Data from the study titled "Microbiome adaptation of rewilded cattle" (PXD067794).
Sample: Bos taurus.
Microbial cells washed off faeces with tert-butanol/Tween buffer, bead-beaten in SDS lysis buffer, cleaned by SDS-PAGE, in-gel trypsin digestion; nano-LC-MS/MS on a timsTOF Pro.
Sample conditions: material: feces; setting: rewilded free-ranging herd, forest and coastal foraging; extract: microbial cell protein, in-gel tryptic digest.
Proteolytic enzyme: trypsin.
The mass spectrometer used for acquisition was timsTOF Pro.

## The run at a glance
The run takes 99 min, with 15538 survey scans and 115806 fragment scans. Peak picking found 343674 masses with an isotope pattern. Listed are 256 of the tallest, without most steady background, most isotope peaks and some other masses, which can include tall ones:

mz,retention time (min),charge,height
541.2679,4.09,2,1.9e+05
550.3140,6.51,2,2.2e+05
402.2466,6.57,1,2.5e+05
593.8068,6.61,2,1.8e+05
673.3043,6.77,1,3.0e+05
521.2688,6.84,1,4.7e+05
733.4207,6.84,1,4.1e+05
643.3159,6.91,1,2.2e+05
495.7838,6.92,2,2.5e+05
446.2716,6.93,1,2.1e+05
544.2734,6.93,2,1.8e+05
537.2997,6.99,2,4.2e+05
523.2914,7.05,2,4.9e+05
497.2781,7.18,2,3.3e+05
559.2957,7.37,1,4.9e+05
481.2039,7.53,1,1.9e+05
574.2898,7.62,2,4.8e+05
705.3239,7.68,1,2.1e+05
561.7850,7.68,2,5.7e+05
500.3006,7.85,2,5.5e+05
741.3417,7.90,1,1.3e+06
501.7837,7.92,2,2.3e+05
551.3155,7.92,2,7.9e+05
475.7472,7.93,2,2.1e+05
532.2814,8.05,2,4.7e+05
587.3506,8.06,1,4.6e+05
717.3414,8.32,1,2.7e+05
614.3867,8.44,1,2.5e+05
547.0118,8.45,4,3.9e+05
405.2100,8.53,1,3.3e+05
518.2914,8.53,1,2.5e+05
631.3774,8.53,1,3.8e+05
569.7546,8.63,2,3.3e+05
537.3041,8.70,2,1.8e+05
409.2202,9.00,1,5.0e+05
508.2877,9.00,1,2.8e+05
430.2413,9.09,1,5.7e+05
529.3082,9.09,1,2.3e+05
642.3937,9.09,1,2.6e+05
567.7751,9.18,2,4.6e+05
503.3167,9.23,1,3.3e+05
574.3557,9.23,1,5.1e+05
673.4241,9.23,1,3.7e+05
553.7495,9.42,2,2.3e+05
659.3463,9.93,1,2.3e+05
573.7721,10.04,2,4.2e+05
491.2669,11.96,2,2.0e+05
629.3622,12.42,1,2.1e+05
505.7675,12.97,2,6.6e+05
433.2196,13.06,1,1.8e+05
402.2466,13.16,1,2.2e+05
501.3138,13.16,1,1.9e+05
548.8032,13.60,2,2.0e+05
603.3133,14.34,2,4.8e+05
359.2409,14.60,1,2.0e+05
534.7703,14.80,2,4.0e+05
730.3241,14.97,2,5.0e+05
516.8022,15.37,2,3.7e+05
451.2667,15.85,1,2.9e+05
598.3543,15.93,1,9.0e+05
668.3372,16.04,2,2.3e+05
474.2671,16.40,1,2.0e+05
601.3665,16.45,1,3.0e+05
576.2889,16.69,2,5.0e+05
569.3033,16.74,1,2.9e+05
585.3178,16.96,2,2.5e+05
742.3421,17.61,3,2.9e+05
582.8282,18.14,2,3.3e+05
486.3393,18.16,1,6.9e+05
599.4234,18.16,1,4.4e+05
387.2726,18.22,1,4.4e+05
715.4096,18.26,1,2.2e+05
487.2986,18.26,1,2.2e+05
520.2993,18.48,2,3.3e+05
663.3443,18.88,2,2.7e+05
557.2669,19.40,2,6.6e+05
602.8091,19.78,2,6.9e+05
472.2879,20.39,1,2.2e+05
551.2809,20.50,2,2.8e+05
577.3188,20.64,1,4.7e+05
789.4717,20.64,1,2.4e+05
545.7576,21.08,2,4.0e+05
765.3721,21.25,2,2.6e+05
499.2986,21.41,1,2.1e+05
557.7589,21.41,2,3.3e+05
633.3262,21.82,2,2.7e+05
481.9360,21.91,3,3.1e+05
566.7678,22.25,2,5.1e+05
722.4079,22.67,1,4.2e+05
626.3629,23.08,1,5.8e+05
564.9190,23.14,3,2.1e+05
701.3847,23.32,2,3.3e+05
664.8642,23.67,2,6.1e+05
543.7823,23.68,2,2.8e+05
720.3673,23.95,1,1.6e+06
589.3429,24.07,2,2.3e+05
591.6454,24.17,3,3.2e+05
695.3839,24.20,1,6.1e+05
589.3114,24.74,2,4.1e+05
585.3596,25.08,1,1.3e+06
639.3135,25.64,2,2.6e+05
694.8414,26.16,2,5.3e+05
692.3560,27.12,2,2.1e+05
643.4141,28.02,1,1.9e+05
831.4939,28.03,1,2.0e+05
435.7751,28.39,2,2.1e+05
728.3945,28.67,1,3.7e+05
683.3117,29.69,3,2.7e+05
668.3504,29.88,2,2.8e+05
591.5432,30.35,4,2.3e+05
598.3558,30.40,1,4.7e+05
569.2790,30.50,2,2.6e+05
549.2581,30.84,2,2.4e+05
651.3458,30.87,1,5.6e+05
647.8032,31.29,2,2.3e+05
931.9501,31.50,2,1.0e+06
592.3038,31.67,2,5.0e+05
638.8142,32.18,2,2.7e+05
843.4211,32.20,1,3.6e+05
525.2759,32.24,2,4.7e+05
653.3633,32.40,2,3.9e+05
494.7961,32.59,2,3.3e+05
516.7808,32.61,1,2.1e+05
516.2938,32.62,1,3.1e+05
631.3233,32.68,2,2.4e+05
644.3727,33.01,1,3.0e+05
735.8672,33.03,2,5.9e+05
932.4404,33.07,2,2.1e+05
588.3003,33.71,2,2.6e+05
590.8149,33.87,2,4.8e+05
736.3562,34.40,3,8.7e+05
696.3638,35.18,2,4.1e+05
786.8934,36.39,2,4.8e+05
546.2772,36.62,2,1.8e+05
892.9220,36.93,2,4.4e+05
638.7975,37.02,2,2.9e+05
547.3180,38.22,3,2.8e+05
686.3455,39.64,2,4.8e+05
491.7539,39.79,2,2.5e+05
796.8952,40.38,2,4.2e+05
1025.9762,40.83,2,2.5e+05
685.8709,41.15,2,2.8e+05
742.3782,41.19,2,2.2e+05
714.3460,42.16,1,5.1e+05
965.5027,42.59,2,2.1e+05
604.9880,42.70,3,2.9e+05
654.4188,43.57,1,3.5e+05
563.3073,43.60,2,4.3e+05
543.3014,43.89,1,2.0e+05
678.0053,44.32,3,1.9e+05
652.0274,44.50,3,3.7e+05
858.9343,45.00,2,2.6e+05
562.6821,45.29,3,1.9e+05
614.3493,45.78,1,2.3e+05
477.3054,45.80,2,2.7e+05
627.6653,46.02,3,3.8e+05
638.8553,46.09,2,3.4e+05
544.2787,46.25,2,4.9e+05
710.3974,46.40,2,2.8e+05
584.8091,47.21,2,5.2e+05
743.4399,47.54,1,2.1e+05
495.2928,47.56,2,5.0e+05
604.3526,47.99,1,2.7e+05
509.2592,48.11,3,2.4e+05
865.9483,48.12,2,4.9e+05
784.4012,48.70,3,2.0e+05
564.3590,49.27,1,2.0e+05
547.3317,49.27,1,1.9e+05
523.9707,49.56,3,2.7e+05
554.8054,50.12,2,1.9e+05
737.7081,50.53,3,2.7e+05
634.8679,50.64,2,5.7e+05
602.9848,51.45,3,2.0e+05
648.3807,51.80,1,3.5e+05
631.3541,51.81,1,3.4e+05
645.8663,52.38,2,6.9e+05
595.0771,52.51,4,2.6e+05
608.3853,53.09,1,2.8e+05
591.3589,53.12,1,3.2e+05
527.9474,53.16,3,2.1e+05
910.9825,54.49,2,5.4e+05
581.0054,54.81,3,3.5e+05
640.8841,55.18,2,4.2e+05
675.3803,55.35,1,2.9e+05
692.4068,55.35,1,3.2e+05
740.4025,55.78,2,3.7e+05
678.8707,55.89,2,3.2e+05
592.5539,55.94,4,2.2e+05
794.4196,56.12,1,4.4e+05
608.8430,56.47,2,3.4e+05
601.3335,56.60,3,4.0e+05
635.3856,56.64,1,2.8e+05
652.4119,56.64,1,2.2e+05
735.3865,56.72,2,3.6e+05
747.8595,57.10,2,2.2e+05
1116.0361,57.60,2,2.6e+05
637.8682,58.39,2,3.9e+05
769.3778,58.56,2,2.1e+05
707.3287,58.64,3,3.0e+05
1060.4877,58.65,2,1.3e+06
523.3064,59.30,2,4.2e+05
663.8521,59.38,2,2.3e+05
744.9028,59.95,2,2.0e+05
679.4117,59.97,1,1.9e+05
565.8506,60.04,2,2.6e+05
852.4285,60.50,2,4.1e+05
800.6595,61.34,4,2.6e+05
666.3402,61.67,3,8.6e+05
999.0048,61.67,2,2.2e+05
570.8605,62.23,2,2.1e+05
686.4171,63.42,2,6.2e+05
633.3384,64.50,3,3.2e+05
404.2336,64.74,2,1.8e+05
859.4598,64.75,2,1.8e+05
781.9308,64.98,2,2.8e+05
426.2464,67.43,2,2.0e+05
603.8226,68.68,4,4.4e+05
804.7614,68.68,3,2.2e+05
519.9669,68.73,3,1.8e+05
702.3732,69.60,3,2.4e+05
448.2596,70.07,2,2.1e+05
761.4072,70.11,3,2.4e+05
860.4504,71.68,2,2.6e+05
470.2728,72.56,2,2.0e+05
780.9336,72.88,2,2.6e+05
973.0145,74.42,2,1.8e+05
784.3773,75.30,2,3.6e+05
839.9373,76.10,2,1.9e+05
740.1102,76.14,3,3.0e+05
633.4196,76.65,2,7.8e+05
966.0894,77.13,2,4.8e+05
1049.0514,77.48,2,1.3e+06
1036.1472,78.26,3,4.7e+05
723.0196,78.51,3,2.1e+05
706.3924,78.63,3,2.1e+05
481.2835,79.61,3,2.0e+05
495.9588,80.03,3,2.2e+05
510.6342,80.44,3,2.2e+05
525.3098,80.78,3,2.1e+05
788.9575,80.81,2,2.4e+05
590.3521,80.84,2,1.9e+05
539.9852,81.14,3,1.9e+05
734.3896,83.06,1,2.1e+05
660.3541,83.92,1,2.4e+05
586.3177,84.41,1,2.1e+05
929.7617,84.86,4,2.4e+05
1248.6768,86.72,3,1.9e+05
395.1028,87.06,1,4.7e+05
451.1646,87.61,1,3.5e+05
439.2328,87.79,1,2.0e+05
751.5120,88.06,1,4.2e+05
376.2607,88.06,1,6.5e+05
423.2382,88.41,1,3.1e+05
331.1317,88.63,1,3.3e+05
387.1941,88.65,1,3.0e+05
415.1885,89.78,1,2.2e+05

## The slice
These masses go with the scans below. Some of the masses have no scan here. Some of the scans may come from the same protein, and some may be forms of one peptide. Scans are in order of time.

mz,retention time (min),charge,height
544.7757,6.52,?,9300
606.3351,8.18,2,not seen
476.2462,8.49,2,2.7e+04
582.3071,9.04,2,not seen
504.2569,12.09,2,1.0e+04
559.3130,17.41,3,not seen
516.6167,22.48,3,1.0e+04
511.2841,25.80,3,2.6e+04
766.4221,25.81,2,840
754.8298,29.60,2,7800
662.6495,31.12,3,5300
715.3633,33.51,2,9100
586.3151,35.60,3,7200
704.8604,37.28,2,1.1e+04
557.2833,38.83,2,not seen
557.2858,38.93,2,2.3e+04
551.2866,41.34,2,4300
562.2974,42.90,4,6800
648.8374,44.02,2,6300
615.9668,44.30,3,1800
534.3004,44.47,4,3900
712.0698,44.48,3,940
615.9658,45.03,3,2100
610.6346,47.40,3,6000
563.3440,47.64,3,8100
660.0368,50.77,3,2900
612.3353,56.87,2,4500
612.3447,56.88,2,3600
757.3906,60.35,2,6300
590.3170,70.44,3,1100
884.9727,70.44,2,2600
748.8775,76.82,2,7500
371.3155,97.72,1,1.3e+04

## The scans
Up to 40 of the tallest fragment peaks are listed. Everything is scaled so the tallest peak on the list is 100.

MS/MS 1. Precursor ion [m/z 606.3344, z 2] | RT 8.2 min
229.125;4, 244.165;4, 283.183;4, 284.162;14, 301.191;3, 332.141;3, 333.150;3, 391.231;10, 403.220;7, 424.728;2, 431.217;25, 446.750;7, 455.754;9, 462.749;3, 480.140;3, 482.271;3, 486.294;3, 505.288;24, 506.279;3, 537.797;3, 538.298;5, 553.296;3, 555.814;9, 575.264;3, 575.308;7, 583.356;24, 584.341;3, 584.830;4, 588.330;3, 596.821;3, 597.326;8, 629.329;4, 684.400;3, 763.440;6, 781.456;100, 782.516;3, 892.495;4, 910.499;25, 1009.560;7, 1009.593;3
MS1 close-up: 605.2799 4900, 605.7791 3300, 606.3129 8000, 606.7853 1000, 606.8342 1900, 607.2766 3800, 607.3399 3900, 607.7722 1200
Matches:
* TTVEPTPGKGPK | 0.99
Source protein: Echinoderm microtubule-associated protein-like 4 (EML4, A0AAA9S0H3)
Peak identities: 244.165 y2 | 284.162 b3-18 | 301.191 y3 | 391.231 y8^2+ | 403.220 a4 | 431.217 b4 | 446.750 y9-18^2+ | 455.754 y9^2+ | 486.294 y5 | 505.288 y10^2+ | 538.298 internal PTPGKG | 555.814 y11^2+ | 583.356 y6 | 597.326 precursor-18^2+ | 684.400 y7 | 763.440 y8-18 | 781.456 y8 | 892.495 y9-18 | 910.499 y9 | 1009.560 y10

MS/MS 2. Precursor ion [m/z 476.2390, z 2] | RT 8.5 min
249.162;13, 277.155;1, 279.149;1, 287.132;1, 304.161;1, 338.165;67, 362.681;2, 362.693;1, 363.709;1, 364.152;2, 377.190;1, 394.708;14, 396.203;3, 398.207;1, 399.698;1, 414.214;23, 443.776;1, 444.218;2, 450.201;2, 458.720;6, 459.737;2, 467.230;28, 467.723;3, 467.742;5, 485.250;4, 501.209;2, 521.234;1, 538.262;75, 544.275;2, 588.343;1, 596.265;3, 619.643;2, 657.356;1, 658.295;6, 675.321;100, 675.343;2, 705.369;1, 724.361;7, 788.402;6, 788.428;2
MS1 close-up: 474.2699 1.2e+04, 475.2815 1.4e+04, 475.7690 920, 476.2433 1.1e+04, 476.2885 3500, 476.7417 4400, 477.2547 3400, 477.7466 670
Matches:
* YIHAYQ[Deamidated]R | 0.99
Source protein: Regenerating islet-derived family, member 4 (REG4, Q3ZCG9)
Peak identities: 249.162 a2 | 277.155 b2 | 287.132 y2-17 | 304.161 y2 | 338.165 y5^2+ | 364.152 internal AYQ[Deamidated] | 394.708 y6^2+ | 396.203 b3-18 | 414.214 b3 | 450.201 y3-17 | 467.230 y3 | 467.723 precursor-17^2+ | 485.250 b4 | 501.209 internal HAYQ[Deamidated] | 521.234 y4-17 | 538.262 y4 | 658.295 y5-17 | 675.321 y5 | 788.402 y6

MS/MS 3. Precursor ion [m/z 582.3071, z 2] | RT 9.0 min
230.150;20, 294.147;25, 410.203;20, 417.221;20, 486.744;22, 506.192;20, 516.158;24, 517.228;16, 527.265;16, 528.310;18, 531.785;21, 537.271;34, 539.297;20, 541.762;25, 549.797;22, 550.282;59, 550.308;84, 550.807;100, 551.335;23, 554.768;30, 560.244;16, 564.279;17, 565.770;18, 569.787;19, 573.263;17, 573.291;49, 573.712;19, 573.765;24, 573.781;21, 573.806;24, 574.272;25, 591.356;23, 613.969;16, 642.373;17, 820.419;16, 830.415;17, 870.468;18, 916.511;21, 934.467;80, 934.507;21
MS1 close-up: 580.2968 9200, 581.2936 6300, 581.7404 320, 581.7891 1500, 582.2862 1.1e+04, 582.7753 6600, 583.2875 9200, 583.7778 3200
Matches:
* TKNNDIALM[Oxidation]K | 0.99
Source protein: Transmembrane protease serine 2 (TMPRSS2, F6RBY0)
Peak identities: 230.150 b2 | 294.147 y2 | 531.785 y9^2+ | 550.308 precursor-64^2+ | 550.807 precursor-64^2+ 13C | 573.263 b5 | 591.356 y5 | 820.419 y7 | 870.468 b8 | 934.467 y8

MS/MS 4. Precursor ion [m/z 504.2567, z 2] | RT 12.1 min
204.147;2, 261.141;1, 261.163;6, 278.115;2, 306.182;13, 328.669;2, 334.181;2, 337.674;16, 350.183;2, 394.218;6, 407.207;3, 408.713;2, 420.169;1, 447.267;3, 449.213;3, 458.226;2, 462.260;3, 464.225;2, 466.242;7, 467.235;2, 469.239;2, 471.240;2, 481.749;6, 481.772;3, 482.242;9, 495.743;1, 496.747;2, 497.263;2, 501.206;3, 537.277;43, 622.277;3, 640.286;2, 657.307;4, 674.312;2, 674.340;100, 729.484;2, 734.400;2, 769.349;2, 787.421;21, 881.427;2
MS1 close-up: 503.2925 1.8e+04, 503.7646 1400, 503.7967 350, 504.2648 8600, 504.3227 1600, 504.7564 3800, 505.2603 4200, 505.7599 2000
Matches:
* [Carbamidomethyl]-YIHAYQR | 0.85
* something else | 0.15
Source protein: Regenerating islet-derived family, member 4 (REG4, Q3ZCG9)
Peak identities: 306.182 a2 | 334.181 b2 | 337.674 y5^2+ | 394.218 y6^2+ | 449.213 y3-17 | 466.242 y3 | 471.240 b3 | 495.743 precursor-17^2+ | 537.277 y4 | 657.307 y5-17 | 674.340 y5 | 787.421 y6

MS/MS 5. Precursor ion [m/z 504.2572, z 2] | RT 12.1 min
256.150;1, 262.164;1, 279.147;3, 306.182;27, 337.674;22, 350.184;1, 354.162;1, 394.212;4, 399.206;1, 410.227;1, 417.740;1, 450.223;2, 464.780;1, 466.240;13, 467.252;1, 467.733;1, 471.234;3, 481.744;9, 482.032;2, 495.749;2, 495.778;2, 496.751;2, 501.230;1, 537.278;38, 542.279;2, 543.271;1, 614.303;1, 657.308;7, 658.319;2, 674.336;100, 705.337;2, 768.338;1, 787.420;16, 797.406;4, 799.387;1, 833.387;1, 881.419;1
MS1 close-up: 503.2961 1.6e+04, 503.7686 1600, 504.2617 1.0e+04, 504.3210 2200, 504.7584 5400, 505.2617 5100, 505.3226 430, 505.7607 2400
Same precursor as scan 4 and at about the same time. The peaks in common include that scan's b3, y3, y4, y5, y5^2+, y6 and y6^2+.
Matches:
* [Carbamidomethyl]-YIHAYQR | 0.85
* something else | 0.15
Source protein: Regenerating islet-derived family, member 4 (REG4, Q3ZCG9)
Peak identities: 306.182 a2 | 337.674 y5^2+ | 394.212 y6^2+ | 466.240 y3 | 471.234 b3 | 495.749 precursor-17^2+ | 537.278 y4 | 542.279 b4 | 657.308 y5-17 | 674.336 y5 | 705.337 b5 | 787.420 y6 | 833.387 b6

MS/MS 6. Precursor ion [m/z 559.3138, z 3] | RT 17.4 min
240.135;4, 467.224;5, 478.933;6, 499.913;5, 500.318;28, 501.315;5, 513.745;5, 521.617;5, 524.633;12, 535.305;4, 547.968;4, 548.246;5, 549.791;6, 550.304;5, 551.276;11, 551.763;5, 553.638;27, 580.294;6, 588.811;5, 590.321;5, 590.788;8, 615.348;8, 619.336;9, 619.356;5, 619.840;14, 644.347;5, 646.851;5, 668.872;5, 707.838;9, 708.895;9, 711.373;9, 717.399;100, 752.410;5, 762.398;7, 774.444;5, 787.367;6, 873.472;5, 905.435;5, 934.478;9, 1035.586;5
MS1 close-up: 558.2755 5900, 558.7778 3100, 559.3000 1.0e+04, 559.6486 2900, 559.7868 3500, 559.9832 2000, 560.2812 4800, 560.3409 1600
Matches:
* NKPVW[Oxidation]IGLHDPQKK | 0.90
Source protein: Regenerating islet-derived family, member 4 (REG4, Q3ZCG9)
Peak identities: 500.318 y4 | 553.638 precursor-17^3+ | 580.294 b10-17^2+ | 588.811 b10^2+ | 615.348 y5 | 619.336 y10^2+ | 668.872 y11^2+ | 717.399 y12^2+ | 752.410 y6 | 1035.586 y9

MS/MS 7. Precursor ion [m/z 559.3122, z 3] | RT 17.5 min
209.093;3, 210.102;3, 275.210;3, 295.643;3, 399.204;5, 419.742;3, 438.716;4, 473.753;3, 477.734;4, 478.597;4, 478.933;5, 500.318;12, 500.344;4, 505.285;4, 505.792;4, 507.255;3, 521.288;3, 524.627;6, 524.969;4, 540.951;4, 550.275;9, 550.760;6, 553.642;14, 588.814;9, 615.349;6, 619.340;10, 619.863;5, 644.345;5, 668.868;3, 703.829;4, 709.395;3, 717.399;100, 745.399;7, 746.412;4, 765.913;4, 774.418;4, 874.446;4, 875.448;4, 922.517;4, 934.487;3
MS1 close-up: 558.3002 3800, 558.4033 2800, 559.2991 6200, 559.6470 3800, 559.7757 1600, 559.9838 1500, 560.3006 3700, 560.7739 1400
Same precursor as scan 6 and at about the same time. The peaks in common include scan 6's b10^2+, y4, y5, y10^2+, y11^2+ and y12^2+.
Matches:
* NKPVW[Oxidation]IGLHDPQKK | 0.70
* something else | 0.30
Source protein: Regenerating islet-derived family, member 4 (REG4, Q3ZCG9), if the peptide is right
Peak identities: 275.210 y2 | 399.204 internal PVW[Oxidation] | 500.318 y4 | 553.642 precursor-17^3+ | 588.814 b10^2+ | 615.349 y5 | 619.340 y10^2+ | 668.868 y11^2+ | 717.399 y12^2+ | 922.517 y8

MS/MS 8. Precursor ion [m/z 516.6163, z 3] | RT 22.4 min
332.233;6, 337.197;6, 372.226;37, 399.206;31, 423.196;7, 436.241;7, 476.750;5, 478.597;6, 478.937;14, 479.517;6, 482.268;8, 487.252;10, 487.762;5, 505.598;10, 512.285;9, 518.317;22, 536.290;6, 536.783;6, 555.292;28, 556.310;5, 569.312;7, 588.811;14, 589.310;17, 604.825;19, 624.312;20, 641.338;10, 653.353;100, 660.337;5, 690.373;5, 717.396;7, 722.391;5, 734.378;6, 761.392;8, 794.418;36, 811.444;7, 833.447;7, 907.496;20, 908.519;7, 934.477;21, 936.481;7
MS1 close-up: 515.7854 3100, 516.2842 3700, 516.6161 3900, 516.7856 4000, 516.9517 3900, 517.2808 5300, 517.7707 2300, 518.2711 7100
Compared with scan 6, this peptide measures about 128.09 Da lighter. Recurring here: scan 6's b10^2+. Moved by the same mass, divided by the ion's charge: scan 6's y4 to 372.226 (y3 here), y5 to 487.252 (y4 here), y6 to 624.312 (y5 here), y9 to 907.496 (y8 here), y10^2+ to 555.292 (y9^2+ here).
Matches:
* NKPVW[Oxidation]IGLHDPQK | 0.90
Source protein: Regenerating islet-derived family, member 4 (REG4, Q3ZCG9)
Peak identities: 372.226 y3 | 423.196 internal GLHD | 487.252 y4 | 512.285 internal PVW[Oxidation]I | 555.292 y9^2+ | 569.312 internal PVW[Oxidation]IG | 588.811 b10^2+ | 589.310 b10^2+ 13C | 604.825 y10^2+ | 624.312 y5 | 641.338 b5 | 653.353 y11^2+ | 717.396 y12^2+ | 794.418 y7 | 811.444 b7 | 907.496 y8

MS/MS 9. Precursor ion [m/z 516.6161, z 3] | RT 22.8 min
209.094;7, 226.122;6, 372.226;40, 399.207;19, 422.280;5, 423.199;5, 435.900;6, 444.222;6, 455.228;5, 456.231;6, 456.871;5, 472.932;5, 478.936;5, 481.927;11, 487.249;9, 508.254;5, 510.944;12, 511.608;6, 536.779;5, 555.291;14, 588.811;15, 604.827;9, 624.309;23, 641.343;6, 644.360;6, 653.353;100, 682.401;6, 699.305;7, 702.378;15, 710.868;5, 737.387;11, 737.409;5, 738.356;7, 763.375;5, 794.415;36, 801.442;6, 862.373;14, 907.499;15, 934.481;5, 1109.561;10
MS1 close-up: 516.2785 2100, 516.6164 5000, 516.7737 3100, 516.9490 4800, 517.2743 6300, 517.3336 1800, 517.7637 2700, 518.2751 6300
Same precursor as scan 8 and at about the same time. Recurring here: that scan's y3, y4, y5, y7, y8, y9^2+, y10^2+ and y11^2+.
Matches:
* NKPVW[Oxidation]IGLHDPQK | 0.90
Source protein: Regenerating islet-derived family, member 4 (REG4, Q3ZCG9)
Peak identities: 226.122 b2-17 | 372.226 y3 | 423.199 internal GLHD | 435.900 y11^3+ | 487.249 y4 | 510.944 precursor-17^3+ | 555.291 y9^2+ | 588.811 b10^2+ | 604.827 y10^2+ | 624.309 y5 | 641.343 b5 | 653.353 y11^2+ | 737.387 y6 | 737.409 b6-17 | 794.415 y7 | 907.499 y8 | 1109.561 y9

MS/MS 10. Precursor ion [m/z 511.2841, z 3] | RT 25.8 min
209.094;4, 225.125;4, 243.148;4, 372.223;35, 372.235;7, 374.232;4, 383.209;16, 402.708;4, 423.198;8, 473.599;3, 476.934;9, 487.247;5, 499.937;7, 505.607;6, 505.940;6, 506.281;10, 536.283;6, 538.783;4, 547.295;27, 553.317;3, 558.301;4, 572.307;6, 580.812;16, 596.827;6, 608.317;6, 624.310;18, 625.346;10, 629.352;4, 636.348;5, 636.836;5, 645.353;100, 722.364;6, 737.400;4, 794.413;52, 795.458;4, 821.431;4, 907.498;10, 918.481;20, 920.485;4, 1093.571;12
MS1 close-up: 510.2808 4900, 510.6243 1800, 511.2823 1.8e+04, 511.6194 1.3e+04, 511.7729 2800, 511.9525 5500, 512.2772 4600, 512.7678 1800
Compared with scan 9, this peptide measures about 16.00 Da lighter. Recurring here: that scan's y3, y4, y5, y6, y7 and y8. Shifted by that mass, divided by the ion's charge: that scan's b5 to 625.346, b10^2+ to 580.812, y9 to 1093.571, y9^2+ to 547.295, y10^2+ to 596.827.
Matches:
* NKPVWIGLHDPQK | 0.99
Source protein: Regenerating islet-derived family, member 4 (REG4, Q3ZCG9)
Peak identities: 243.148 b2 | 372.223 y3 | 383.209 internal PVW | 423.198 internal GLHD | 487.247 y4 | 505.607 precursor-17^3+ | 505.940 precursor-17^3+ 13C | 538.783 y9-17^2+ | 547.295 y9^2+ | 553.317 internal PVWIG | 572.307 b10-17^2+ | 580.812 b10^2+ | 596.827 y10^2+ | 608.317 b5-17 | 624.310 y5 | 625.346 b5 | 636.348 y11-18^2+ | 636.836 y11-17^2+ | 645.353 y11^2+ | 737.400 y6 | 794.413 y7 | 795.458 b7 | 907.498 y8 | 1093.571 y9

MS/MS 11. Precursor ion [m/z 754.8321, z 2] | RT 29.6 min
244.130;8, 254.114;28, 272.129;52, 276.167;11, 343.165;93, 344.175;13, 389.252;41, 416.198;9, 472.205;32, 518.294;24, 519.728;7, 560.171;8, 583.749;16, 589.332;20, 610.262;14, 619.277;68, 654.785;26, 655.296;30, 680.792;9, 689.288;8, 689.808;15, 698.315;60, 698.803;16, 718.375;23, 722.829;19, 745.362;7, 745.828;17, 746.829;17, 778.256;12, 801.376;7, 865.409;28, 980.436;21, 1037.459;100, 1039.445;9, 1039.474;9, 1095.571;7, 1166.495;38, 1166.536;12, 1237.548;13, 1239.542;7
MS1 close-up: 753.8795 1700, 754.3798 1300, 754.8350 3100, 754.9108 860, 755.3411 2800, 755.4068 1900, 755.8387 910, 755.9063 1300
Matches:
* [Acetyl]-ASAAEGDM[Oxidation]EAELTR | 0.99
Source protein: Lysophospholipid acyltransferase 5 (LPCAT3, Q3SZL3)
Peak identities: 244.130 a3 | 254.114 b3-18 | 272.129 b3 | 276.167 y2 | 343.165 b4 | 389.252 y3 | 472.205 b5 | 518.294 y4 | 583.749 y10^2+ | 589.332 y5 | 610.262 y11-18^2+ | 619.277 y11^2+ | 654.785 y12^2+ | 698.315 y13^2+ | 718.375 y6 | 722.829 precursor-64^2+ | 745.828 precursor-18^2+ | 865.409 y7 | 980.436 y8 | 1037.459 y9 | 1166.495 y10 | 1237.548 y11

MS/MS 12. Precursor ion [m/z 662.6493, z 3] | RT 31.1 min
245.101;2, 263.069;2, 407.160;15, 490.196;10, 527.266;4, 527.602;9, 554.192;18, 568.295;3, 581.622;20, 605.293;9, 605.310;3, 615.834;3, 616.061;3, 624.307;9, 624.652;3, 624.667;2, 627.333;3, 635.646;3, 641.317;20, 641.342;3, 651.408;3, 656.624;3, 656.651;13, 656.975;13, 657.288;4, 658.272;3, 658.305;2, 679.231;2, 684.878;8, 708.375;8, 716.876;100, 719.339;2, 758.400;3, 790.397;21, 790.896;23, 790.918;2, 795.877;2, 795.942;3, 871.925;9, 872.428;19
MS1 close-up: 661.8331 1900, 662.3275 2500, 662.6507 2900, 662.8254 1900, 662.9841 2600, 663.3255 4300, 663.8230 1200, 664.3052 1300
Matches:
* DGAYM[Oxidation]PSIDDKVKDIM[Oxidation]R | 0.90
Source protein: Uncharacterized protein (LOC786987, A0AAA9SBK1)
Peak identities: 407.160 b4 | 490.196 b5-64 | 554.192 b5 | 568.295 y9^2+ | 581.622 y14^3+ | 615.834 y10-18^2+ | 624.307 y16^3+ | 641.317 precursor-64^3+ | 656.651 precursor-18^3+ | 656.975 precursor-17^3+ | 684.878 y12-64^2+ | 708.375 y12-17^2+ | 716.876 y12^2+ | 758.400 y13-64^2+ | 790.397 y13^2+ | 790.896 y13^2+ 13C | 871.925 y14^2+

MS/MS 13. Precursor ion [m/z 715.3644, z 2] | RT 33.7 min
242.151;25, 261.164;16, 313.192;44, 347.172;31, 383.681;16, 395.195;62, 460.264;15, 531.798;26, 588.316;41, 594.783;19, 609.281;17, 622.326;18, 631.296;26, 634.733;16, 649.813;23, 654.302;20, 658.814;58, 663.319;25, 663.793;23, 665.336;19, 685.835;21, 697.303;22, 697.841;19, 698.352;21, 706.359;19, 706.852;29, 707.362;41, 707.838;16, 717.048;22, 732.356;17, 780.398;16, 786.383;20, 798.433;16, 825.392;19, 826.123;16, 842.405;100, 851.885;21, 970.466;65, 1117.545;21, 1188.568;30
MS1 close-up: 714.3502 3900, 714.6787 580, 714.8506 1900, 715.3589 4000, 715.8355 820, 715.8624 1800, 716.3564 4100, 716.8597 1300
Matches:
* LQAFQGYQVTM[Oxidation]K | 0.99
Source protein: Ornithine transcarbamylase, mitochondrial (OTC, Q9N1U7)
Peak identities: 242.151 b2 | 313.192 b3 | 347.172 internal QAF | 395.195 y3 | 460.264 b4 | 588.316 b5 | 594.783 y10^2+ | 622.326 y5 | 649.813 y11-18^2+ | 658.814 y11^2+ | 706.359 precursor-18^2+ | 706.852 precursor-17^2+ | 825.392 y7-17 | 842.405 y7 | 970.466 y8 | 1117.545 y9 | 1188.568 y10

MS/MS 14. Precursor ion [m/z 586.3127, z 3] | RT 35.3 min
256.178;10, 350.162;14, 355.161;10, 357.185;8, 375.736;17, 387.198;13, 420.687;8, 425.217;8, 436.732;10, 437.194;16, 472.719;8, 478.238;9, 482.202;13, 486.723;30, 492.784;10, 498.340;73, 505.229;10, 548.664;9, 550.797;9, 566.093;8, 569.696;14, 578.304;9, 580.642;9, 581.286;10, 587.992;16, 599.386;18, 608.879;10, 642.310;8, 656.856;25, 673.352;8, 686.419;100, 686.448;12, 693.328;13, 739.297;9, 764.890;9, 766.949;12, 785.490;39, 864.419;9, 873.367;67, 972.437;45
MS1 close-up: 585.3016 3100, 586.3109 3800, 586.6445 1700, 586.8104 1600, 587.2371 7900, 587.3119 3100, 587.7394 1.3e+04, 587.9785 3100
Matches:
* NDREETAGVVSTPLIR | 0.90
Source protein: MHC class II (BoLA-DQB, Q30311)
Peak identities: 437.194 b8^2+ | 486.723 b9^2+ | 498.340 y4 | 580.642 precursor-17^3+ | 599.386 y5 | 686.419 y6 | 785.490 y7 | 873.367 b8 | 972.437 b9

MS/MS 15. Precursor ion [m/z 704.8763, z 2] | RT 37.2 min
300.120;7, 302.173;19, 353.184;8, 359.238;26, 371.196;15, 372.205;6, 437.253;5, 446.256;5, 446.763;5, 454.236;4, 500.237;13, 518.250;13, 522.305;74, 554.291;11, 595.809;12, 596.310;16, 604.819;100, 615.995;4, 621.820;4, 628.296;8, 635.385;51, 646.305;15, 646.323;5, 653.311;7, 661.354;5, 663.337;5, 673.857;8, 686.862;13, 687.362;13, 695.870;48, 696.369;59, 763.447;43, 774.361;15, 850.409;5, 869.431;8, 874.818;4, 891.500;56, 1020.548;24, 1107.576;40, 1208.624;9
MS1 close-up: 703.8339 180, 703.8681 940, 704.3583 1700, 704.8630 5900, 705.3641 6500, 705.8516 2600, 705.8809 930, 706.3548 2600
Matches:
* SLTSEQQIYAIR | 0.99
Source protein: a variant or close relative of Lysophospholipid acyltransferase 5 (LPCAT3, Q3SZL3)
Peak identities: 302.173 b3 | 359.238 y3 | 371.196 b4-18 | 446.256 y7^2+ | 500.237 b5-18 | 518.250 b5 | 522.305 y4 | 554.291 y9^2+ | 595.809 y10-18^2+ | 596.310 y10-17^2+ | 604.819 y10^2+ | 628.296 b6-18 | 635.385 y5 | 646.305 b6 | 661.354 y11^2+ | 695.870 precursor-18^2+ | 696.369 precursor-17^2+ | 763.447 y6 | 774.361 b7 | 869.431 b8-18 | 891.500 y7 | 1020.548 y8 | 1107.576 y9 | 1208.624 y10

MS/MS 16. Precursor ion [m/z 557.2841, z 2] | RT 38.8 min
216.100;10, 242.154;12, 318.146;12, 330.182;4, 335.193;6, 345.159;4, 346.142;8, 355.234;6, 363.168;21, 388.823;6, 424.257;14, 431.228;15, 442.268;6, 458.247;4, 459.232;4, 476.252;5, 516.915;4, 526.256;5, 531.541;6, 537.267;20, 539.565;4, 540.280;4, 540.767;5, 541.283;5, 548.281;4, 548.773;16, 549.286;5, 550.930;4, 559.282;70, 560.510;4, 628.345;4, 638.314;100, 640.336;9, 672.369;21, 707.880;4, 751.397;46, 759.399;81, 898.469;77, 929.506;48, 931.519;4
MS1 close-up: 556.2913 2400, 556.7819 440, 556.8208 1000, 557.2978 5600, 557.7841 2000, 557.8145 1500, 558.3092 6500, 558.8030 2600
Matches:
* TNFLTW[Oxidation]TSK | 0.90
Source protein: Regenerating islet-derived family, member 4 (REG4, Q3ZCG9)
Peak identities: 216.100 b2 | 335.193 y3 | 345.159 b3-18 | 346.142 b3-17 | 363.168 b3 | 458.247 b4-18 | 476.252 b4 | 537.267 y4 | 548.281 precursor-18^2+ | 548.773 precursor-17^2+ | 559.282 b5-18 | 638.314 y5 | 751.397 y6 | 898.469 y7

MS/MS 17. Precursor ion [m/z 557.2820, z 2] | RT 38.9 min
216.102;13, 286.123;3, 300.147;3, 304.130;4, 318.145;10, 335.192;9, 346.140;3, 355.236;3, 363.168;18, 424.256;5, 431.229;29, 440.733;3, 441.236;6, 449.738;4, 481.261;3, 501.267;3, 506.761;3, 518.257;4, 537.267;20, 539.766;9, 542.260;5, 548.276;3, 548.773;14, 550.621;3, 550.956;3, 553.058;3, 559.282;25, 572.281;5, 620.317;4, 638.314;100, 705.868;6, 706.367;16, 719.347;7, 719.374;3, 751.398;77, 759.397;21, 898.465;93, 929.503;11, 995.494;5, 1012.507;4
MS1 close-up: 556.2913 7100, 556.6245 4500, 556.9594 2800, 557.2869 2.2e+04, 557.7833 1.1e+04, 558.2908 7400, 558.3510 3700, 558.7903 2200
Same precursor as scan 16 and at about the same time. Recurring here: that scan's b2, b3, y3, y4, y5, y6 and y7.
Matches:
* TNFLTW[Oxidation]TSK | 0.90
Source protein: Regenerating islet-derived family, member 4 (REG4, Q3ZCG9)
Peak identities: 216.102 b2 | 304.130 internal TW[Oxidation] | 335.192 y3 | 346.140 b3-17 | 363.168 b3 | 440.733 y7-18^2+ | 449.738 y7^2+ | 506.761 y8^2+ | 518.257 internal LTW[Oxidation]T | 537.267 y4 | 548.276 precursor-18^2+ | 548.773 precursor-17^2+ | 559.282 b5-18 | 638.314 y5 | 751.398 y6 | 898.465 y7 | 995.494 y8-17 | 1012.507 y8

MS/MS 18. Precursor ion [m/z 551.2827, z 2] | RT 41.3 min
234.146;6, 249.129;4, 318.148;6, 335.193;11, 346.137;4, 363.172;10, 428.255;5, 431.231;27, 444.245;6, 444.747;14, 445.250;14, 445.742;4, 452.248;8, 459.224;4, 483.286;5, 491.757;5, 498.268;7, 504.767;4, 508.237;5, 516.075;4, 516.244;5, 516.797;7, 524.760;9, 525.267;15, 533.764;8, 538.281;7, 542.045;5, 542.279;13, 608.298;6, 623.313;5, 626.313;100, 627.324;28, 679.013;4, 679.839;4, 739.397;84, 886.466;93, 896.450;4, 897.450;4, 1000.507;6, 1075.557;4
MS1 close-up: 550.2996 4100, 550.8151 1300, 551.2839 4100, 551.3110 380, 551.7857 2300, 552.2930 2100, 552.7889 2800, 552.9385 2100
Compared with scan 17, the neutral mass is about 12.00 Da lighter. Recurring here: that scan's b3 and y3. Moved by the same mass: scan 17's y4 to 525.267, y5 to 626.313, y6 to 739.397, y7 to 886.466, y8 to 1000.507.
Matches:
* TNFLTW[Trp->Kynurenin]TSK | 0.90
Source protein: Regenerating islet-derived family, member 4 (REG4, Q3ZCG9)
Peak identities: 234.146 y2 | 335.193 y3 | 346.137 b3-17 | 363.172 b3 | 459.224 b4-17 | 491.757 y8-18^2+ | 508.237 y4-17 | 525.267 y4 | 542.279 precursor-18^2+ | 608.298 y5-18 | 626.313 y5 | 739.397 y6 | 886.466 y7 | 1000.507 y8

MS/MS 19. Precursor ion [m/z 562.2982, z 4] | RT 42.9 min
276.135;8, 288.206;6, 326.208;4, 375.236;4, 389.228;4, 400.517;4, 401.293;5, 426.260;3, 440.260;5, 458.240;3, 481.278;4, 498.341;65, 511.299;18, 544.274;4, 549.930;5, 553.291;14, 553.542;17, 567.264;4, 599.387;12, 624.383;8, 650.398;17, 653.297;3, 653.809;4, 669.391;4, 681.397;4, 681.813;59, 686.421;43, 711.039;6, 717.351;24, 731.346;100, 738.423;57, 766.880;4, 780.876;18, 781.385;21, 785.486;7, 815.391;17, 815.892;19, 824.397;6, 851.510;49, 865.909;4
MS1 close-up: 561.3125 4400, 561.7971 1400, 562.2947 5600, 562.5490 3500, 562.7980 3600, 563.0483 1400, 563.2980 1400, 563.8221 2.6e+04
Relative to scan 14, the neutral mass is about 489.25 Da heavier. The peaks in common include that scan's y4, y5, y6 and y7. Shifted by that mass, divided by the ion's charge: scan 14's b8^2+ to 681.813 (b11^2+ here), b9^2+ to 731.346 (b12^2+ here).
Matches:
* WFRNDREETAGVVSTPLIR | 0.99
Source protein: MHC class II (BoLA-DQB, Q30311)
Peak identities: 288.206 y2 | 401.293 y3 | 498.341 y4 | 549.930 b14^3+ | 567.264 b8^2+ | 599.387 y5 | 653.297 b10^2+ | 669.391 y6-17 | 681.813 b11^2+ | 686.421 y6 | 731.346 b12^2+ | 780.876 b13^2+ | 781.385 b13^2+ 13C | 785.486 y7 | 815.391 b14-18^2+ | 815.892 b14-17^2+ | 824.397 b14^2+ | 865.909 b15-18^2+

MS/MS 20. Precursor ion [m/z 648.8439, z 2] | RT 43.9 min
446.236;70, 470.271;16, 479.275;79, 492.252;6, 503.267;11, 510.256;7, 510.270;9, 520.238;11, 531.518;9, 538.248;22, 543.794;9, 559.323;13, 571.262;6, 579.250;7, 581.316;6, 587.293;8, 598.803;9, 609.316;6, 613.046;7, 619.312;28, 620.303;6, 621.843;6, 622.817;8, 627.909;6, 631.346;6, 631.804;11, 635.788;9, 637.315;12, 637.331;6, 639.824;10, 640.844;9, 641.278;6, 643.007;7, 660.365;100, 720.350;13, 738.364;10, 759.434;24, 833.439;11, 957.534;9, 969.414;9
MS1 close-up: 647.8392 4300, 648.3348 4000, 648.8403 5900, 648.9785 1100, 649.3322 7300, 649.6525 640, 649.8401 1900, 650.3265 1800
Matches:
* [Gln->pyro-Glu]-QVEPTVTISPSR | 0.99
Source protein: MHC class II (BoLA-DQB, Q30311)
Peak identities: 446.236 y4 | 470.271 y9-18^2+ | 479.275 y9^2+ | 510.256 a5 | 520.238 b5-18 | 538.248 b5 | 543.794 y10^2+ | 559.323 y5 | 619.312 b6-18 | 637.315 b6 | 660.365 y6 | 720.350 b7-18 | 738.364 b7 | 759.434 y7 | 833.439 b8-18 | 957.534 y9

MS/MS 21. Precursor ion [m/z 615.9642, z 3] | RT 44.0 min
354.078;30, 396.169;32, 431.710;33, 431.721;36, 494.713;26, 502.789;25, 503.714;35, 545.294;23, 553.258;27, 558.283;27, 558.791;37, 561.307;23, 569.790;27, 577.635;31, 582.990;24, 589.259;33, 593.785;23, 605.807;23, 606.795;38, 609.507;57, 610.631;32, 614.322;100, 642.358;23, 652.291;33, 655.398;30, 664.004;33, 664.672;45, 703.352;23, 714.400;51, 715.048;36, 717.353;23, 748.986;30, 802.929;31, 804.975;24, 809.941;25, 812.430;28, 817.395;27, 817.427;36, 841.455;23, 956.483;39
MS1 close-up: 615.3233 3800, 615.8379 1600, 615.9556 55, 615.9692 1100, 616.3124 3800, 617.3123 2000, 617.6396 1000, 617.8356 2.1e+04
Matches:
* HHWQW[Oxidation]VDGAVYIYR | 0.35
* something else | 0.65
Source protein: Regenerating islet-derived family, member 4 (REG4, Q3ZCG9), if the peptide is right
Peak identities: 396.169 b5^2+ | 494.713 b7-17^2+ | 589.259 b4 | 614.322 y4 | 841.455 y7 | 956.483 y8

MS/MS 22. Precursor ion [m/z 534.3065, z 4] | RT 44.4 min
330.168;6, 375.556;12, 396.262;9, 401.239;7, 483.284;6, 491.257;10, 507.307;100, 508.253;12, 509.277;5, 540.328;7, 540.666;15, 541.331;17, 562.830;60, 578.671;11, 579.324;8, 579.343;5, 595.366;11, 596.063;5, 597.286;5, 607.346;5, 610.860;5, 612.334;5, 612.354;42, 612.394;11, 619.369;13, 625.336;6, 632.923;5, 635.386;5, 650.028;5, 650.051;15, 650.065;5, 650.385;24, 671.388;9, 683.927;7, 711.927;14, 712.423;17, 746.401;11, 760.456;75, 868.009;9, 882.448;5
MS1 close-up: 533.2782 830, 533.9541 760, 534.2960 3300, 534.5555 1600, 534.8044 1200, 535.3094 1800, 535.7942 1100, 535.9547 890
Matches:
* GELTDVPGKIPNSTIPALRR | 0.90
Source protein: Lysophospholipid acyltransferase 5 (LPCAT3, Q3SZL3)
Peak identities: 330.168 internal LTD | 375.556 y10^3+ | 396.262 internal PGKI | 507.307 y14^3+ | 540.328 y15^3+ | 562.830 y10^2+ | 578.671 y16^3+ | 595.366 y5-17 | 597.286 b6-18 | 610.860 y11-17^2+ | 612.354 y17^3+ | 612.394 y5 | 619.369 y11^2+ | 650.051 y18^3+ | 650.385 y18^3+ 13C | 711.927 y13^2+ | 712.423 y13^2+ 13C | 760.456 y14^2+

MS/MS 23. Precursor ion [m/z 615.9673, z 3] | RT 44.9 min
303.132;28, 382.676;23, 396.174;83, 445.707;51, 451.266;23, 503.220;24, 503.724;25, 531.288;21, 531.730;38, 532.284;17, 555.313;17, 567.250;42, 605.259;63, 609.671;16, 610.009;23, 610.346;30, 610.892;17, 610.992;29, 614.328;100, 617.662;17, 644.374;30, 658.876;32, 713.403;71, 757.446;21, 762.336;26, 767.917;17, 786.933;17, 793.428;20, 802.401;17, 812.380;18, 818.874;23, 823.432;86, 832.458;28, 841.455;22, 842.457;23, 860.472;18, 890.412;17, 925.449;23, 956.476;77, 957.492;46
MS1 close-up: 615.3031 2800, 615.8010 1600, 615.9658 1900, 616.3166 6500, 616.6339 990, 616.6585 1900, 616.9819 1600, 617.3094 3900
Matches:
* HHW[Oxidation]QWVDGAVYIYR | 0.65
* something else | 0.35
Source protein: Regenerating islet-derived family, member 4 (REG4, Q3ZCG9), if the peptide is right
Peak identities: 303.132 b4^2+ | 396.174 b5^2+ | 445.707 b6^2+ | 451.266 y3 | 503.220 b7^2+ | 503.724 b7^2+ 13C | 531.730 b8^2+ | 567.250 b9^2+ | 605.259 b4 | 614.328 y4 | 713.403 y5 | 841.455 y7 | 842.457 y7 13C | 890.412 b6 | 956.476 y8

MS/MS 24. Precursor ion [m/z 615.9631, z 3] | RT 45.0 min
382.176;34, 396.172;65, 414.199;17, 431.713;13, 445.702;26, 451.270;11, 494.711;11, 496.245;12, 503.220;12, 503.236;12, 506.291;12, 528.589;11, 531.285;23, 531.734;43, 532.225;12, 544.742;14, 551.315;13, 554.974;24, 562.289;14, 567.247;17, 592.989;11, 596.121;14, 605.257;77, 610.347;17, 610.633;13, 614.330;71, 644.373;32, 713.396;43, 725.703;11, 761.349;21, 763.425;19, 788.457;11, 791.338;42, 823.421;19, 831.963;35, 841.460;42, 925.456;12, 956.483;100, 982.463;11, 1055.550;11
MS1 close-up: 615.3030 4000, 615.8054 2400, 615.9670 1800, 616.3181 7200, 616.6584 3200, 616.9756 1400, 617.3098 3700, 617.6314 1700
Matches:
* HHW[Oxidation]QWVDGAVYIYR | 0.65
* something else | 0.35
Source protein: Regenerating islet-derived family, member 4 (REG4, Q3ZCG9), if the peptide is right
Peak identities: 396.172 b5^2+ | 445.702 b6^2+ | 451.270 y3 | 494.711 b7-17^2+ | 503.220 b7^2+ | 531.734 b8^2+ | 567.247 b9^2+ | 605.257 b4 | 614.330 y4 | 713.396 y5 | 791.338 b5 | 841.460 y7 | 956.483 y8 | 1055.550 y9

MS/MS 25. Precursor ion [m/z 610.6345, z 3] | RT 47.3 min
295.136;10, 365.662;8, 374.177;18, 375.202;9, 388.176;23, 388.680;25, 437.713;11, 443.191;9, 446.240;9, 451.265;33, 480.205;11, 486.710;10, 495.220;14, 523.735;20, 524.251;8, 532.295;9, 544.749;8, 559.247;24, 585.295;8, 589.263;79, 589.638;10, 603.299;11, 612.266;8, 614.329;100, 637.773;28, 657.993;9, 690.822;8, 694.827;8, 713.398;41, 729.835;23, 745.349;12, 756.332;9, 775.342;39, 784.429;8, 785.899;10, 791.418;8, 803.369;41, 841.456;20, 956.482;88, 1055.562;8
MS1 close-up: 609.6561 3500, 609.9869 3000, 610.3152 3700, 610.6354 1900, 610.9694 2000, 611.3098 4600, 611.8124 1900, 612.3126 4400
Matches:
* HHWQWVDGAVYIYR | 0.99
Source protein: Regenerating islet-derived family, member 4 (REG4, Q3ZCG9)
Peak identities: 295.136 b4^2+ | 388.176 b5^2+ | 437.713 b6^2+ | 443.191 b3-18 | 451.265 y3 | 486.710 b7-17^2+ | 495.220 b7^2+ | 523.735 b8^2+ | 559.247 b9^2+ | 589.263 b4 | 614.329 y4 | 713.398 y5 | 775.342 b5 | 784.429 y6 | 841.456 y7 | 956.482 y8 | 1055.562 y9

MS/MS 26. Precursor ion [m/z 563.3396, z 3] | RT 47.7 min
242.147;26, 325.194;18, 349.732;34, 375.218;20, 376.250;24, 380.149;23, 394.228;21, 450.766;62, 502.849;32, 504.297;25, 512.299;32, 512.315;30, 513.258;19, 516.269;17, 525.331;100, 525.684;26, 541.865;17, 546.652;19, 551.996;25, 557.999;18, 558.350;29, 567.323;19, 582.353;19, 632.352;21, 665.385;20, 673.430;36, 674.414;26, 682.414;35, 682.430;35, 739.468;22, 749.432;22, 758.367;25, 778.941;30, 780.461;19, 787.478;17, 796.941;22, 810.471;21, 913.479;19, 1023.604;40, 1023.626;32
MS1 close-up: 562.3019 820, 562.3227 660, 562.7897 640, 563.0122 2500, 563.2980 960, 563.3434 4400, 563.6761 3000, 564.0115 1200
Matches:
* NPILQVPVENKVLPK | 0.90
Source protein: Uncharacterized protein (LOC786987, A0AAA9SBK1)
Peak identities: 349.732 y6^2+ | 512.315 y9^2+ | 665.385 b6 | 682.414 y12^2+ | 787.478 y14^2+ | 810.471 y7-17 | 1023.626 y9

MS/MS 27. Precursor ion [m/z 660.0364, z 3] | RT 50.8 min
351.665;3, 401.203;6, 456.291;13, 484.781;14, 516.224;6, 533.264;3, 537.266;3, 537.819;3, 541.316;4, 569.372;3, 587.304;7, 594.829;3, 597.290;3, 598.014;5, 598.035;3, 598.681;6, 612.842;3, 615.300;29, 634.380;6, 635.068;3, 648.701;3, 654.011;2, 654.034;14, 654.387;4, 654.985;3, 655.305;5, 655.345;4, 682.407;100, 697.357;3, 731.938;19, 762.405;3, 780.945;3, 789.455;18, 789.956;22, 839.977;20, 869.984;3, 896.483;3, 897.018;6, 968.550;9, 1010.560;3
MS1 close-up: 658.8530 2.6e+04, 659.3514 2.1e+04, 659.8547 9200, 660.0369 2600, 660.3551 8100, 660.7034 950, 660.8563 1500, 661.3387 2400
Relative to scan 22, the neutral mass is about 156.11 Da lighter. Shifted by that mass, divided by the ion's charge: scan 22's y5 to 456.291 (y4 here), y10^2+ to 484.781 (y9^2+ here), y11^2+ to 541.316 (y10^2+ here), y14^2+ to 682.407 (y13^2+ here), y18^3+ to 598.014 (y17^3+ here).
Matches:
* GELTDVPGKIPNSTIPALR | 0.90
Source protein: Lysophospholipid acyltransferase 5 (LPCAT3, Q3SZL3)
Peak identities: 401.203 b4 | 456.291 y4 | 484.781 y9^2+ | 516.224 b5 | 541.316 y10^2+ | 569.372 y5 | 587.304 a6 | 597.290 b6-18 | 598.014 y17^3+ | 615.300 b6 | 654.034 precursor-18^3+ | 682.407 y13^2+ | 731.938 y14^2+ | 780.945 y15-17^2+ | 789.455 y15^2+ | 789.956 y15^2+ 13C | 839.977 y16^2+ | 968.550 y9 | 1010.560 b10

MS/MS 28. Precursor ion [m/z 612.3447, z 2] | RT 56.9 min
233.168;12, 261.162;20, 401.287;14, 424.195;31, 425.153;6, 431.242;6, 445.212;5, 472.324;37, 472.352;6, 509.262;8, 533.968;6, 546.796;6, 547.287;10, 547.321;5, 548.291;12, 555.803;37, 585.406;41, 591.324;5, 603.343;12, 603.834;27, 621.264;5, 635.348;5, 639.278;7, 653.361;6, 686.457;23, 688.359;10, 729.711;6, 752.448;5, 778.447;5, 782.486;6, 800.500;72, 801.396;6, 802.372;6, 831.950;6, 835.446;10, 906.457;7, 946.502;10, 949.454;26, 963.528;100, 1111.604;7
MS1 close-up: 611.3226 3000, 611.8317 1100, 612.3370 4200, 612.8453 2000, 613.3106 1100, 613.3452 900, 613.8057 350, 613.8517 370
Matches:
* LFM[Dioxidation]NTIAILR | 0.90
Source protein: Uncharacterized protein (LOC786987, A0AAA9SBK1)
Peak identities: 233.168 a2 | 261.162 b2 | 401.287 y3 | 424.195 b3 | 472.324 y4 | 546.796 y9-18^2+ | 547.287 y9-17^2+ | 555.803 y9^2+ | 585.406 y5 | 603.343 precursor-18^2+ | 603.834 precursor-17^2+ | 621.264 b5-18 | 639.278 b5 | 686.457 y6 | 782.486 y7-18 | 800.500 y7 | 946.502 y8-17 | 963.528 y8

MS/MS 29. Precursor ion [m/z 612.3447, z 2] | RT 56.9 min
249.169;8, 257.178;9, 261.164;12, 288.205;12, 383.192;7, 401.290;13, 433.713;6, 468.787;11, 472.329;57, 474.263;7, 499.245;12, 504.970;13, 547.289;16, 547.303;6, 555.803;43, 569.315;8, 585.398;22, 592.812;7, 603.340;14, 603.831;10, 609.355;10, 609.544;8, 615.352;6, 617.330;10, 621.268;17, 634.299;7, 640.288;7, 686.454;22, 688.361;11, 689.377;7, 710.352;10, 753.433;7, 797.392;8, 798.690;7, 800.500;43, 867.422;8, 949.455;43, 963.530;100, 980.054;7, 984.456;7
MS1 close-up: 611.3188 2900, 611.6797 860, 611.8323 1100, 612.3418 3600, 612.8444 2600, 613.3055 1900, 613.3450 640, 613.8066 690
The same precursor as scan 28 and at about the same time. Recurring here: scan 28's b2, y3, y4, y5, y6, y7, y8 and y9^2+.
Matches:
* LFM[Dioxidation]NTIAILR | 0.90
Source protein: Uncharacterized protein (LOC786987, A0AAA9SBK1)
Peak identities: 261.164 b2 | 288.205 y2 | 401.290 y3 | 472.329 y4 | 547.289 y9-17^2+ | 555.803 y9^2+ | 585.398 y5 | 603.340 precursor-18^2+ | 603.831 precursor-17^2+ | 621.268 b5-18 | 686.454 y6 | 800.500 y7 | 963.530 y8

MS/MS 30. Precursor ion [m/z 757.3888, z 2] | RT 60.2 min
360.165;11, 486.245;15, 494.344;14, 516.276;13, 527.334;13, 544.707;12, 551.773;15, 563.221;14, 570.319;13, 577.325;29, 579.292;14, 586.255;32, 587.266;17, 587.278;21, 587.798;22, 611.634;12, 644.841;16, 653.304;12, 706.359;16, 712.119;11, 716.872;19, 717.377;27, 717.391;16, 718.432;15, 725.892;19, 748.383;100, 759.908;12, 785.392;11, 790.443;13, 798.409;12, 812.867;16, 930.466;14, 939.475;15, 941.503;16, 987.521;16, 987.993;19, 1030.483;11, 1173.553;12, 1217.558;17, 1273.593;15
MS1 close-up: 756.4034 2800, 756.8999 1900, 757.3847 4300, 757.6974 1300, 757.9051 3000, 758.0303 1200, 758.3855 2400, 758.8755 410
Matches:
* QLVDM[Oxidation]LNNYFIK | 0.90
Source protein: Uncharacterized protein (LOC786987, A0AAA9SBK1)
Peak identities: 570.319 y4 | 586.255 b5-17 | 587.278 y9^2+ | 748.383 precursor-18^2+ | 798.409 y6 | 1173.553 y9

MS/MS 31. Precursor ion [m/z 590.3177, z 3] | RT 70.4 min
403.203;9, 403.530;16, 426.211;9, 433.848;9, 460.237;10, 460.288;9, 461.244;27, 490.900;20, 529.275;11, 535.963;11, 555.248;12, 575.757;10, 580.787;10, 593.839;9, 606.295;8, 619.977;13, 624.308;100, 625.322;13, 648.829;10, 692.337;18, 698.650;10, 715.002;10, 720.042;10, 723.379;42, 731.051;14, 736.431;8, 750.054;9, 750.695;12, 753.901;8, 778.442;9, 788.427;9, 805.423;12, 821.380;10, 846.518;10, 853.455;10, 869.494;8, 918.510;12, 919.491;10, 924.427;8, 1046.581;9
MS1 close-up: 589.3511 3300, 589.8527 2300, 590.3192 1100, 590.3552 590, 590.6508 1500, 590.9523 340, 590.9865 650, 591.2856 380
Matches:
* LYGPNFILQVYSAQR | 0.90
Source protein: Transmembrane protease serine 2 (TMPRSS2, F6RBY0)
Peak identities: 461.244 y4 | 606.295 y5-18 | 624.308 y5 | 692.337 b6 | 723.379 y6 | 805.423 b7 | 918.510 b8 | 1046.581 b9

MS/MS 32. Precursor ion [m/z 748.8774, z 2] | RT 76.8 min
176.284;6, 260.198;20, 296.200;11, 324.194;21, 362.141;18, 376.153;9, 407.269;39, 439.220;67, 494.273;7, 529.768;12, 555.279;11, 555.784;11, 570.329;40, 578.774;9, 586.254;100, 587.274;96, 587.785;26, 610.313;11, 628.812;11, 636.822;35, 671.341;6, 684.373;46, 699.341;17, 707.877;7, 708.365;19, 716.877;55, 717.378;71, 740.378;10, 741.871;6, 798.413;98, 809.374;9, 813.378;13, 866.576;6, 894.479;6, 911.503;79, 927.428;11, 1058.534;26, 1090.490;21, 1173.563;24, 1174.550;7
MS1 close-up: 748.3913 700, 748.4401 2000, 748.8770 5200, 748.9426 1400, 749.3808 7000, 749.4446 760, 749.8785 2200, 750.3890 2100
Against scan 30, this peptide measures about 17.02 Da lighter. Recurring here: that scan's y4, y6 and y9.
Matches:
* [Gln->pyro-Glu]-QLVDM[Oxidation]LNNYFIK | 0.99
Source protein: Uncharacterized protein (LOC786987, A0AAA9SBK1)
Peak identities: 260.198 y2 | 296.200 a3 | 324.194 b3 | 362.141 internal VDM[Oxidation] | 376.153 internal DM[Oxidation]L | 407.269 y3 | 439.220 b4 | 529.768 y8^2+ | 570.329 y4 | 578.774 y9-17^2+ | 586.254 b5 | 636.822 y10^2+ | 671.341 a6 | 684.373 y5 | 699.341 b6 | 716.877 precursor-64^2+ | 717.378 precursor-64^2+ 13C | 798.413 y6 | 813.378 b7 | 894.479 y7-17 | 911.503 y7 | 927.428 b8 | 1058.534 y8 | 1090.490 b9 | 1173.563 y9

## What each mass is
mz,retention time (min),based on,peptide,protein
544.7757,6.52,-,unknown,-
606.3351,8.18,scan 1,TTVEPTPGKGPK,EML4
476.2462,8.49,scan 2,YIHAYQ[Deamidated]R,REG4
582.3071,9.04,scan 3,TKNNDIALM[Oxidation]K,TMPRSS2
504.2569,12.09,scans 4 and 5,[Carbamidomethyl]-YIHAYQR,REG4
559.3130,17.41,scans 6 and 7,NKPVW[Oxidation]IGLHDPQKK,REG4
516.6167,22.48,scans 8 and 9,NKPVW[Oxidation]IGLHDPQK,REG4
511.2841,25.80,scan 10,NKPVWIGLHDPQK,REG4
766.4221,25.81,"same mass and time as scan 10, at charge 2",NKPVWIGLHDPQK,REG4
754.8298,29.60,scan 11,[Acetyl]-ASAAEGDM[Oxidation]EAELTR,LPCAT3
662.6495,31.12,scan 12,DGAYM[Oxidation]PSIDDKVKDIM[Oxidation]R,Uncharacterized protein (A0AAA9SBK1)
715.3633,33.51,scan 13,LQAFQGYQVTM[Oxidation]K,OTC
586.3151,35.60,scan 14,NDREETAGVVSTPLIR,BoLA-DQB
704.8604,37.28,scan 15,SLTSEQQIYAIR,a variant or close relative of LPCAT3
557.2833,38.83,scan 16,TNFLTW[Oxidation]TSK,REG4
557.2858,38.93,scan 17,TNFLTW[Oxidation]TSK,REG4
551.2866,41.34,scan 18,TNFLTW[Trp->Kynurenin]TSK,REG4
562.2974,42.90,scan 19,WFRNDREETAGVVSTPLIR,BoLA-DQB
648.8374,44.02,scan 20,[Gln->pyro-Glu]-QVEPTVTISPSR,BoLA-DQB
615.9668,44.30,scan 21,HHWQW[Oxidation]VDGAVYIYR (only a guess),"REG4, if the peptide is right"
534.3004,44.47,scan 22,GELTDVPGKIPNSTIPALRR,LPCAT3
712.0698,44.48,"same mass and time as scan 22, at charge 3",GELTDVPGKIPNSTIPALRR,LPCAT3
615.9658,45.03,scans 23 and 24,HHW[Oxidation]QWVDGAVYIYR (uncertain),"REG4, if the peptide is right"
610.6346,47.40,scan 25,HHWQWVDGAVYIYR,REG4
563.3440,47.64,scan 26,NPILQVPVENKVLPK,Uncharacterized protein (A0AAA9SBK1)
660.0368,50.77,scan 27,GELTDVPGKIPNSTIPALR,LPCAT3
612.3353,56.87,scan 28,LFM[Dioxidation]NTIAILR,Uncharacterized protein (A0AAA9SBK1)
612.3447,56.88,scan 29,LFM[Dioxidation]NTIAILR,Uncharacterized protein (A0AAA9SBK1)
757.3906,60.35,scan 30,QLVDM[Oxidation]LNNYFIK,Uncharacterized protein (A0AAA9SBK1)
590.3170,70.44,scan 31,LYGPNFILQVYSAQR,TMPRSS2
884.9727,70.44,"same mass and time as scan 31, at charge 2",LYGPNFILQVYSAQR,TMPRSS2
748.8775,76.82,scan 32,[Gln->pyro-Glu]-QLVDM[Oxidation]LNNYFIK,Uncharacterized protein (A0AAA9SBK1)
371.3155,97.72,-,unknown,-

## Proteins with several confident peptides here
- Scans 2, 4, 5, 6, 8, 9, 10, 16, 17, 18 and 25: 5 peptides of Regenerating islet-derived family, member 4 (REG4, Q3ZCG9). These scans cover residues 82-116 and 136-144 of its 158 residues. Scans 7, 21, 23 and 24 may belong here too.
- Scans 3 and 31: 2 peptides of Transmembrane protease serine 2 (TMPRSS2, F6RBY0). These scans cover residues 167-181 and 357-366 of its 508 residues.
- Scans 11, 15, 22 and 27: 4 peptides of Lysophospholipid acyltransferase 5 (LPCAT3, Q3SZL3) or of its close relatives.
- Scans 12, 26, 28, 29, 30 and 32: 4 peptides of Uncharacterized protein (LOC786987, A0AAA9SBK1). These scans cover residues 156-170, 187-203, 281-290 and 313-324 of its 331 residues.
- Scans 14, 19 and 20: 3 peptides of MHC class II (BoLA-DQB, Q30311). These scans cover residues 126-137 and 163-181 of its 261 residues.